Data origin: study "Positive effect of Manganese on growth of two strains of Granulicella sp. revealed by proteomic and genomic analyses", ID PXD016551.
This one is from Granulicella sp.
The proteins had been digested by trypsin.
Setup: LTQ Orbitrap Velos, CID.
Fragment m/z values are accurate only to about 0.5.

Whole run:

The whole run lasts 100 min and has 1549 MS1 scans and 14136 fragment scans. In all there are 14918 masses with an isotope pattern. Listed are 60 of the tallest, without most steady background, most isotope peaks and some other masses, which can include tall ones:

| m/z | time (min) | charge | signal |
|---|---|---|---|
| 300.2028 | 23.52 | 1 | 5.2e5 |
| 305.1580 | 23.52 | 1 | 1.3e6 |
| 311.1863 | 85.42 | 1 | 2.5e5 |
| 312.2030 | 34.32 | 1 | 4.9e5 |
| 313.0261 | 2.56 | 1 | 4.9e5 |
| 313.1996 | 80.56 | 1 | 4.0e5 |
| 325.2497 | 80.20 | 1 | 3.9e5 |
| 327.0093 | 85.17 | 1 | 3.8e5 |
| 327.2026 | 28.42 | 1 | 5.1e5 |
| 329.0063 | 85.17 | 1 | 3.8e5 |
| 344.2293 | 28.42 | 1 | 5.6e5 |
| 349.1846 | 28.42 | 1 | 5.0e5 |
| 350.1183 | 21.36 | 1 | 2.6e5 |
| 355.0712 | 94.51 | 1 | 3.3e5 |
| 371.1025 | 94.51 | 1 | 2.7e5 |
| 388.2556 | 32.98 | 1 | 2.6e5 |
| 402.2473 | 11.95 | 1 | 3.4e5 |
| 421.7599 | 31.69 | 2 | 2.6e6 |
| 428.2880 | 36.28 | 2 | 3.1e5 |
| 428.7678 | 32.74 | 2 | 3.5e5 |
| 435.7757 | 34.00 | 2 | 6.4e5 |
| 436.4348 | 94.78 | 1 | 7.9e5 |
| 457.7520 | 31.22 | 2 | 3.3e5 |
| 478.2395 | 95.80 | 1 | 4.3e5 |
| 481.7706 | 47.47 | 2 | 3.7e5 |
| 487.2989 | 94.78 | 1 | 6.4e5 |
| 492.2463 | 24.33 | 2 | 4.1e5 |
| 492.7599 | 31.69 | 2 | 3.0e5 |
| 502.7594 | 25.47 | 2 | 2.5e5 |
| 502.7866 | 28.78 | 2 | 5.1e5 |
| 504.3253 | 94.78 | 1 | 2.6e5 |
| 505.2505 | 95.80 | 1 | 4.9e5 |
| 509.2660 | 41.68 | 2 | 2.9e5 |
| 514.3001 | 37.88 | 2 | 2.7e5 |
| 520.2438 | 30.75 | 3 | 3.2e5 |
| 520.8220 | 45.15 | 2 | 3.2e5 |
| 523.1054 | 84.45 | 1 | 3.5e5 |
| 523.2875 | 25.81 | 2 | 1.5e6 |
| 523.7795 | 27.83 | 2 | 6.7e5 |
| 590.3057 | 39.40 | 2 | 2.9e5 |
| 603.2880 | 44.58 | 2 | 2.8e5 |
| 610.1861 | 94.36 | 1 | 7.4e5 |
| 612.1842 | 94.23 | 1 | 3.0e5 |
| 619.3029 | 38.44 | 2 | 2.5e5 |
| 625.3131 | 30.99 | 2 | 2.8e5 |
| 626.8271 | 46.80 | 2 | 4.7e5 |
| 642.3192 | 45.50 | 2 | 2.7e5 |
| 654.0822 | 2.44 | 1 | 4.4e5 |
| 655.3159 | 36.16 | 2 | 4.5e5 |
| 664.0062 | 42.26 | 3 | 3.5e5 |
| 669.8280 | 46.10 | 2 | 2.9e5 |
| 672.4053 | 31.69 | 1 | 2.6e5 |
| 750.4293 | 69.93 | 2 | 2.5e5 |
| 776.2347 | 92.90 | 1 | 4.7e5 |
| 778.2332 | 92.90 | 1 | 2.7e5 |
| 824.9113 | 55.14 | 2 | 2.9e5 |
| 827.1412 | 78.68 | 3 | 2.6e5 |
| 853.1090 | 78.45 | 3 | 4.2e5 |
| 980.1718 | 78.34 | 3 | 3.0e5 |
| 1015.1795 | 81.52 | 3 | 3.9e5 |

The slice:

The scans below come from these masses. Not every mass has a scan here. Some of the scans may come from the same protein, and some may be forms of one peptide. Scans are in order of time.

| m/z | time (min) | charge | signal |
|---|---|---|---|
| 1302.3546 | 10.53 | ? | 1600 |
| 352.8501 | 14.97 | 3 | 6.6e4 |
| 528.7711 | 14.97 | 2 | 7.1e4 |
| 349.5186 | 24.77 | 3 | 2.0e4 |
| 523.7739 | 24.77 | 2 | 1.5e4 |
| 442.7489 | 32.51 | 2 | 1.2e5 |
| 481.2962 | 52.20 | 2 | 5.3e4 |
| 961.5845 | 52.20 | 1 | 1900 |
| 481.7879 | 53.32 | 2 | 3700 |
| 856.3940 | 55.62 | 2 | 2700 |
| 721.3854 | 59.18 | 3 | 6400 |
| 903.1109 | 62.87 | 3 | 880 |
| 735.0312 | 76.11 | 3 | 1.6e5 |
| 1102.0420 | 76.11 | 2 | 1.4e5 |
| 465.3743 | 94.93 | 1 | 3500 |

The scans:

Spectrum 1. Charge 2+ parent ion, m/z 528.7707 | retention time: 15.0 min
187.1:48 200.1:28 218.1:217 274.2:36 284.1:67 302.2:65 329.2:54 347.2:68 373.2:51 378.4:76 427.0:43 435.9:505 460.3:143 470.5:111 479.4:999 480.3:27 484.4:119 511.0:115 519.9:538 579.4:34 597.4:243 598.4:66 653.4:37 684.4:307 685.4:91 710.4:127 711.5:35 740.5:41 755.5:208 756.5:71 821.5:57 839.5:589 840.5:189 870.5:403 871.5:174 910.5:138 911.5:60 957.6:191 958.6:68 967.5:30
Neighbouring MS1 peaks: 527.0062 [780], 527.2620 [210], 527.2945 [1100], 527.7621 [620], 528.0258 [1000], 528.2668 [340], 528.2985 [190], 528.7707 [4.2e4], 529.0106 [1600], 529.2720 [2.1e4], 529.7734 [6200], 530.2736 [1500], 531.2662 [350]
Top candidate: VSDASHIEAK
Reliability: tentative, 50%
Not ruled out: VSDASHLEAK, tentative, 50%
The sequence fits with Ile and with Leu.
Source protein: DNA-directed RNA polymerase subunit beta' (rpoC, A0A4Q0T5L3, Granulicella sibirica)
What each peak is, assuming the first: 187.1 b2, 200.1 y2-H2O, 218.1 y2, 274.2 a3, 284.1 b3-H2O, 302.2 b3, 329.2 y3-H2O, 347.2 y3, 373.2 b4, 378.4 y7²⁺, 435.9 y8²⁺, 460.3 y4, 470.5 y9-H2O²⁺, 479.4 y9²⁺, 519.9 prec-H2O²⁺, 597.4 y5 or b6, 684.4 y6, 685.4 y6 isotope, 710.4 b7, 711.5 b7 isotope, 755.5 y7, 756.5 y7 isotope, 821.5 b8-H2O, 839.5 b8, 840.5 b8 isotope, 870.5 y8, 871.5 y8 isotope, 910.5 b9, 911.5 b9 isotope, 957.6 y9, 958.6 y9 isotope

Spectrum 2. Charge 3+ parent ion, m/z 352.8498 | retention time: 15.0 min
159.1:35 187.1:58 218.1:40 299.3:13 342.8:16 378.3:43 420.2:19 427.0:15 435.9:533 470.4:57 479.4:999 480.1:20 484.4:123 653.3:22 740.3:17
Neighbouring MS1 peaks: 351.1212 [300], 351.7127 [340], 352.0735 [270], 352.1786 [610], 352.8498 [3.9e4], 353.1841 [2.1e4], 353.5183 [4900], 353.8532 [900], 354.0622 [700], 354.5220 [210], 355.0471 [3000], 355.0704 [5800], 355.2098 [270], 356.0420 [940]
Top candidate: VSDASHIEAK
Reliability: tentative, 50%
Not ruled out: VSDASHLEAK, tentative, 50%
The sequence fits with Ile and with Leu.
Source protein: DNA-directed RNA polymerase subunit beta' (rpoC, A0A4Q0T5L3, Granulicella sibirica)
What each peak is, assuming the first: 159.1 a2, 187.1 b2, 218.1 y2, 378.3 y7²⁺, 435.9 y8²⁺, 470.4 y9-H2O²⁺, 479.4 y9²⁺

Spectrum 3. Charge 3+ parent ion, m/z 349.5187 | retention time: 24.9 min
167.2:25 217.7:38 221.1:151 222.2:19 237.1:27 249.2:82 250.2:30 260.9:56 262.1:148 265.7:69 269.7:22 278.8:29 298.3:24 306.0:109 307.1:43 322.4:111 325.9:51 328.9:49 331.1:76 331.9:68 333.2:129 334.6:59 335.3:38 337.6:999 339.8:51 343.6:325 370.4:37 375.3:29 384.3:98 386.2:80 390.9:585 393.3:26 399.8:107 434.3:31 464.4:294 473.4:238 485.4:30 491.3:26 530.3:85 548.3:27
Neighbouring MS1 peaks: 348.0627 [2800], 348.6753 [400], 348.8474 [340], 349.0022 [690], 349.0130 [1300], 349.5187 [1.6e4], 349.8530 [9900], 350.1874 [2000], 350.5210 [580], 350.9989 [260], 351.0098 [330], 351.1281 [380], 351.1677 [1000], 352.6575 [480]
Top candidate: TFHIGGTASR
Reliability: confident, 99%
Source protein: DNA-directed RNA polymerase subunit beta' (rpoC, A0A4Q0T5L3, Granulicella sibirica)
What each peak is: 221.1 a2, 249.2 b2, 262.1 y2, 278.8 b5²⁺, 322.4 y7-H2O²⁺, 333.2 y3, 343.6 prec-H2O³⁺, 384.3 b8-H2O²⁺, 386.2 b3, 390.9 y8-H2O²⁺, 393.3 b8²⁺, 399.8 y8²⁺, 434.3 y4, 464.4 y9-H2O²⁺, 473.4 y9²⁺, 491.3 y5, 530.3 y6-H2O, 548.3 y6

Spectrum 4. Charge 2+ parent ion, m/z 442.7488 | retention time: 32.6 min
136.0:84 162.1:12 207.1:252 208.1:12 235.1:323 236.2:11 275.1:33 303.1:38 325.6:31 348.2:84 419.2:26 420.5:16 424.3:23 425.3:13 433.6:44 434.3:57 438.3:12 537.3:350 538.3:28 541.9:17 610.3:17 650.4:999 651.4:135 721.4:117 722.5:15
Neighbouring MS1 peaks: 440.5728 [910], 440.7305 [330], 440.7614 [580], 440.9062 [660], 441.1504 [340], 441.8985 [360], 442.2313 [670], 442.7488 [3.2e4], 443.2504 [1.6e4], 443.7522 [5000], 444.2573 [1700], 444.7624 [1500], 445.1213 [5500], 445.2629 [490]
Top candidate: YAIVYGAK
Reliability: fairly confident, 95%
Source protein: DNA-directed RNA polymerase subunit beta' (rpoC, A0A4Q0T5L3, Granulicella sibirica)
What each peak is: 207.1 a2, 235.1 b2, 275.1 y3, 325.6 y6²⁺, 348.2 b3, 419.2 a4, 537.3 y5, 538.3 y5 isotope, 650.4 y6, 651.4 y6 isotope, 721.4 y7, 722.5 y7 isotope

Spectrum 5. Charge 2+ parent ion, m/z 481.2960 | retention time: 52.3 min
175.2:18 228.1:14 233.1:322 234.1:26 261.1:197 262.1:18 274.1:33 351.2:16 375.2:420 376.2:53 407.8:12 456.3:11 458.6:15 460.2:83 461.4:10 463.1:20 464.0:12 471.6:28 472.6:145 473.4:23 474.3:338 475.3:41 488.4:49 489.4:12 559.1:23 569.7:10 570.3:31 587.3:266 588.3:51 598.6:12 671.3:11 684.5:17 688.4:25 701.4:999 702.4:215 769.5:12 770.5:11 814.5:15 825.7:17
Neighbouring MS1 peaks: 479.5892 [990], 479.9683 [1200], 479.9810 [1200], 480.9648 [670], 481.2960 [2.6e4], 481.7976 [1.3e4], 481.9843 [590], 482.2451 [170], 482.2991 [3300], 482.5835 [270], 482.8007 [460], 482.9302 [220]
Top candidate: FINLVTVR
Reliability: confident, 99%
Source protein: DNA-directed RNA polymerase subunit beta' (rpoC, A0A4Q0T5L3, Granulicella sibirica)
What each peak is: 233.1 a2, 261.1 b2, 274.1 y2, 375.2 y3 or b3, 460.2 a4, 472.6 prec-H2O²⁺, 474.3 y4, 475.3 y4 isotope, 488.4 b4, 489.4 b4 isotope, 587.3 y5 or b5, 688.4 b6, 701.4 y6, 702.4 y6 isotope

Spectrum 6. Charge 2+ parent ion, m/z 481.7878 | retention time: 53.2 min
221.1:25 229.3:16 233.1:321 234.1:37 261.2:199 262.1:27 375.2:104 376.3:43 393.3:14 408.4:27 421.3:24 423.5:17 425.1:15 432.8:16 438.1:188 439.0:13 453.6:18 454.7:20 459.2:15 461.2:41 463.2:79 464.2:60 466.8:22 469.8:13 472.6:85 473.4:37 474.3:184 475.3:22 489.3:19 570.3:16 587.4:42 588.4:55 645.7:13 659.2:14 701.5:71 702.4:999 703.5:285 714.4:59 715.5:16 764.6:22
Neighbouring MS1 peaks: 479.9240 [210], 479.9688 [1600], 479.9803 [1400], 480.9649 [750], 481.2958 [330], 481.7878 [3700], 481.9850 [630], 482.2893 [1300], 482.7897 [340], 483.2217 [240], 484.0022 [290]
Top candidate: FIN[+0.9840]LVTVR
Reliability: confident, 99%
Source protein: DNA-directed RNA polymerase subunit beta' (rpoC, A0A4Q0T5L3, Granulicella sibirica)
What each peak is: 233.1 a2, 261.2 b2, 375.2 y3, 408.4 y7²⁺, 461.2 a4, 472.6 prec-H2O²⁺, 474.3 y4, 475.3 y4 isotope, 489.3 b4, 587.4 y5, 588.4 b5, 702.4 y6, 703.5 y6 isotope

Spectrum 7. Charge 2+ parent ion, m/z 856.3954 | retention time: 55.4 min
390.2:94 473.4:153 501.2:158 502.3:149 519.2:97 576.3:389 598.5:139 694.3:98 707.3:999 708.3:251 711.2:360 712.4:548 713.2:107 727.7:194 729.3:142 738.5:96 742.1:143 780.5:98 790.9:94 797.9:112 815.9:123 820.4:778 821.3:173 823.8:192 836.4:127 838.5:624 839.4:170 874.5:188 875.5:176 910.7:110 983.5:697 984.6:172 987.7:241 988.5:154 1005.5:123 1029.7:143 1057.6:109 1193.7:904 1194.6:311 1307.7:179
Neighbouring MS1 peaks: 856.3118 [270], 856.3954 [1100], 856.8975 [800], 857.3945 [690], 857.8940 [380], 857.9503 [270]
Top candidate: EGAM[+15.9949]NPIYIMADSGAR
Reliability: confident, 99%
Source protein: DNA-directed RNA polymerase subunit beta' (rpoC, A0A4Q0T5L3, Granulicella sibirica)
What each peak is: 390.2 y4, 501.2 b5-H2O, 519.2 b5, 576.3 y6, 707.3 y7, 708.3 y7 isotope, 711.2 b7-H2O, 712.4 b7-NH3, 713.2 b7-NH3 isotope, 729.3 b7, 820.4 y8, 821.3 y8 isotope, 874.5 b8-H2O, 983.5 y9, 984.6 y9 isotope, 1005.5 b9, 1193.7 y11, 1194.6 y11 isotope, 1307.7 y12

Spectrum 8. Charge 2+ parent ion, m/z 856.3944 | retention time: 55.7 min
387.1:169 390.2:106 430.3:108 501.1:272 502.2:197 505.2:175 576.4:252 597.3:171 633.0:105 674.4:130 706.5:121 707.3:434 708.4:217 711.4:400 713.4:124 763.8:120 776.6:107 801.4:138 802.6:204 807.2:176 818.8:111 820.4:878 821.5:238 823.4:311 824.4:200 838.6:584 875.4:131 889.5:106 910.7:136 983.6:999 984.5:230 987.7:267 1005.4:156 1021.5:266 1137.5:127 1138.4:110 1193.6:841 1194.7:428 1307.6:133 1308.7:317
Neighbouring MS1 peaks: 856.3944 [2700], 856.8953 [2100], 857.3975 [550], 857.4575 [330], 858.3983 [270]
The same precursor as scan 7 and at about the same time. Recurring here: that scan's b9, y4, y6, y7, y8, y9, y11 and y12.
Top candidate: EGAM[+15.9949]NPIYIMADSGAR
Reliability: confident, 99%
Source protein: DNA-directed RNA polymerase subunit beta' (rpoC, A0A4Q0T5L3, Granulicella sibirica)
What each peak is: 387.1 b4-H2O, 390.2 y4, 501.1 b5-H2O, 505.2 y5, 576.4 y6, 597.3 y11²⁺, 707.3 y7, 708.4 y7 isotope, 711.4 b7-H2O, 763.8 y14²⁺, 820.4 y8, 821.5 y8 isotope, 875.4 b8-NH3, 983.6 y9, 984.5 y9 isotope, 1005.4 b9, 1193.6 y11, 1194.7 y11 isotope, 1307.6 y12

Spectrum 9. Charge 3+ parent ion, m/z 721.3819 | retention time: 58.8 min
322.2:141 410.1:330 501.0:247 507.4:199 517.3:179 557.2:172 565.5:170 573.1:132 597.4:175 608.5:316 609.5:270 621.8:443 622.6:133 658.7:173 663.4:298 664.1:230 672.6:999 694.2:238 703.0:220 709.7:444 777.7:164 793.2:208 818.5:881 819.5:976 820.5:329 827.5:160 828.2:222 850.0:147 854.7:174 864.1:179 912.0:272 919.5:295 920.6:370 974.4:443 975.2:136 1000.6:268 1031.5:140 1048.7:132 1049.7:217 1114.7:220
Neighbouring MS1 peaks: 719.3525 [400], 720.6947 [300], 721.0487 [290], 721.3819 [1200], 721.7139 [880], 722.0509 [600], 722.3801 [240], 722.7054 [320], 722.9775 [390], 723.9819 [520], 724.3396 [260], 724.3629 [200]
Top candidate: GLM[+15.9949]AKPSGEIIETPITANFR with an M+1 precursor
Reliability: leaning, 75%
Not ruled out: GLM[+15.9949]AKPSGEIIETPITAN[+0.9840]FR, doubtful, 5%
Either deamidation, or the instrument picked a heavier isotope.
Source protein: DNA-directed RNA polymerase subunit beta' (rpoC, A0A4Q0T5L3, Granulicella sibirica)
What each peak is, assuming the first: 322.2 y2, 410.1 y7²⁺, 501.0 b10²⁺, 507.4 y4, 517.3 b5, 557.2 b11²⁺, 597.4 b6-NH3, 608.5 y5, 621.8 b12²⁺, 672.6 b13²⁺, 777.7 b15²⁺, 818.5 y7, 828.2 b16²⁺, 854.7 b17-H2O²⁺, 919.5 y8, 920.6 b18²⁺, 1000.6 b10, 1031.5 y9-NH3, 1048.7 y9

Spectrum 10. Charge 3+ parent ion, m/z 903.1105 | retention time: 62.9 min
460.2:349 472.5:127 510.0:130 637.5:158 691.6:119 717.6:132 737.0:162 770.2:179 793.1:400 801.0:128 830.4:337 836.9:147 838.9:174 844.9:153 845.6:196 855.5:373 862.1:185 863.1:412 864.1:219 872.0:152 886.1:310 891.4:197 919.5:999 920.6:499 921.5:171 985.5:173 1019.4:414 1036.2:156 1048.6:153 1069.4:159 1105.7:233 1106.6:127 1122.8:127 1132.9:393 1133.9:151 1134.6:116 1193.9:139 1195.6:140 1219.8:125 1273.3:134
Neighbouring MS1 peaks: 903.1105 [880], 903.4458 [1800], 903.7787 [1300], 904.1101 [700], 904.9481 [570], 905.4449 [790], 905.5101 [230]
Top candidate: M[+15.9949]VEMGEAVGVIAAQSIGEPGTQLTM[+15.9949]R
Reliability: tentative, 50%
Not ruled out: MVEM[+15.9949]GEAVGVIAAQSIGEPGTQLTM[+15.9949]R, tentative, 40%
Localization is not certain.
Source protein: DNA-directed RNA polymerase subunit beta' (rpoC, A0A4Q0T5L3, Granulicella sibirica)
What each peak is, assuming the first: 717.6 y13²⁺, 793.1 b16-H2O²⁺, 830.4 b17²⁺, 844.9 y16²⁺, 919.5 y8, 920.6 y8 isotope, 1019.4 b10, 1048.6 y9, 1105.7 y10, 1106.6 y10 isotope, 1193.9 b24²⁺

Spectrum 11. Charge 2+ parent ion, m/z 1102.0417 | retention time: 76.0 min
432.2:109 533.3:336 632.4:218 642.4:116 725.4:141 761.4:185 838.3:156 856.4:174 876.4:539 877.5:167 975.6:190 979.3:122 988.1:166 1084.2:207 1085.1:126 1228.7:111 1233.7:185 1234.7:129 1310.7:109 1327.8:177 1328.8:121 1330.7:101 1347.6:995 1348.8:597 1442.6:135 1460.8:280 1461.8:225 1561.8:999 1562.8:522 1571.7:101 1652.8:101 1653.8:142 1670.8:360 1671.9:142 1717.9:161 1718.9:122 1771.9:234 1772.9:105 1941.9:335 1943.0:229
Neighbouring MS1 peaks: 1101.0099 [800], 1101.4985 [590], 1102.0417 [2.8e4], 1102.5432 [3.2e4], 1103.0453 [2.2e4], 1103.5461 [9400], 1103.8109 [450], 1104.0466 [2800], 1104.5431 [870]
Top candidate: DLQEGVTLNEEVDEVTGLSR
Reliability: confident, 99%
Source protein: DNA-directed RNA polymerase subunit beta' (rpoC, A0A4Q0T5L3, Granulicella sibirica)
What each peak is: 432.2 y4, 533.3 y5, 632.4 y6, 642.4 b6, 725.4 b7-H2O, 761.4 y7, 838.3 b8-H2O, 856.4 b8, 876.4 y8, 877.5 y8 isotope, 975.6 y9, 988.1 y18²⁺, 1228.7 b11, 1233.7 y11, 1234.7 y11 isotope, 1310.7 b12-NH3, 1327.8 b12, 1328.8 b12 isotope, 1330.7 y12-NH3, 1347.6 y12, 1348.8 y12 isotope, 1442.6 b13, 1460.8 y13, 1461.8 y13 isotope, 1561.8 y14, 1562.8 y14 isotope, 1571.7 b14, 1652.8 b15-H2O, 1653.8 b15-NH3, 1670.8 b15, 1671.9 b15 isotope, 1717.9 y16, 1718.9 y16 isotope, 1771.9 b16, 1772.9 b16 isotope, 1941.9 b18, 1943.0 b18 isotope

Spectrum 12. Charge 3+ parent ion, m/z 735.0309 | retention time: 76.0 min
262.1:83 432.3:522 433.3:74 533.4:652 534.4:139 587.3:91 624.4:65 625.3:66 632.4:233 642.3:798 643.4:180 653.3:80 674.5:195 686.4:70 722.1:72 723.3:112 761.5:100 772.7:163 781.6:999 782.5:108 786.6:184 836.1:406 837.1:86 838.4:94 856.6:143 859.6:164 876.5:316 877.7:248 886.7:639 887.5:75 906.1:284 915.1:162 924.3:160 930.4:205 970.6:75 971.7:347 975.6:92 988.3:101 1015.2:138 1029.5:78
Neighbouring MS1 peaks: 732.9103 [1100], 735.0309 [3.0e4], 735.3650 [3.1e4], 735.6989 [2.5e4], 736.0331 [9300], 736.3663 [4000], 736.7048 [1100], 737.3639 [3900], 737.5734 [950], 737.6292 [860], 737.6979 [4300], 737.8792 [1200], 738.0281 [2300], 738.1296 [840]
The same neutral mass as scan 11, at another charge and at about the same time. The peaks in common include scan 11's b8, y4, y5, y6, y7, y8, y9 and y18²⁺.
Top candidate: DLQEGVTLNEEVDEVTGLSR
Reliability: confident, 99%
Source protein: DNA-directed RNA polymerase subunit beta' (rpoC, A0A4Q0T5L3, Granulicella sibirica)
What each peak is: 262.1 y2, 432.3 y4, 433.3 y4 isotope, 533.4 y5, 534.4 y5 isotope, 624.4 b6-H2O, 625.3 b6-NH3, 632.4 y6, 642.3 b6, 643.4 b6 isotope, 674.5 y12²⁺, 761.5 y7, 772.7 y14-H2O²⁺, 781.6 y14²⁺, 786.6 b14²⁺, 836.1 b15²⁺, 838.4 b8-H2O, 856.6 b8, 859.6 y16²⁺, 876.5 y8, 886.7 b16²⁺, 906.1 b17-H2O²⁺, 915.1 b17²⁺ or y17-H2O²⁺, 924.3 y17²⁺, 970.6 b9, 971.7 b18²⁺, 975.6 y9, 988.3 y18²⁺, 1015.2 b19²⁺

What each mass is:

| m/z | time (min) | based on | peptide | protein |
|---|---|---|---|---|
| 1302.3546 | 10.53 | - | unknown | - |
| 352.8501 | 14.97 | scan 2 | VSDASHIEAK (I or L uncertain) | rpoC |
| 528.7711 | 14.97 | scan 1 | VSDASHIEAK (I or L uncertain) | rpoC |
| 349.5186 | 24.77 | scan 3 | TFHIGGTASR | rpoC |
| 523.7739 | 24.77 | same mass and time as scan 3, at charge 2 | TFHIGGTASR | rpoC |
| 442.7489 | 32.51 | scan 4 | YAIVYGAK | rpoC |
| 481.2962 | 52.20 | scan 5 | FINLVTVR | rpoC |
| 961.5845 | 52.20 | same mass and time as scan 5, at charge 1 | FINLVTVR | rpoC |
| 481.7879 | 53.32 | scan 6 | FIN[+0.9840]LVTVR | rpoC |
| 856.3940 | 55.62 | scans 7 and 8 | EGAM[+15.9949]NPIYIMADSGAR | rpoC |
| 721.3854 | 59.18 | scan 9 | GLM[+15.9949]AKPSGEIIETPITANFR with an M+1 precursor (uncertain) | rpoC |
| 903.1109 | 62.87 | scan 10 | M[+15.9949]VEMGEAVGVIAAQSIGEPGTQLTM[+15.9949]R (site uncertain) | rpoC |
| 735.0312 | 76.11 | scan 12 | DLQEGVTLNEEVDEVTGLSR | rpoC |
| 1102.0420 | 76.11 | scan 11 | DLQEGVTLNEEVDEVTGLSR | rpoC |
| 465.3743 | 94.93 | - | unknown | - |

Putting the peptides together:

- Scans 1, 2, 3, 4, 5, 6, 7, 8, 9, 10, 11 and 12: 8 peptides of DNA-directed RNA polymerase subunit beta' (rpoC, A0A4Q0T5L3, Granulicella sibirica). These scans cover residues 717-732, 746-765, 908-953, 960-967, 995-1002 and 1039-1058 of its 1396 residues.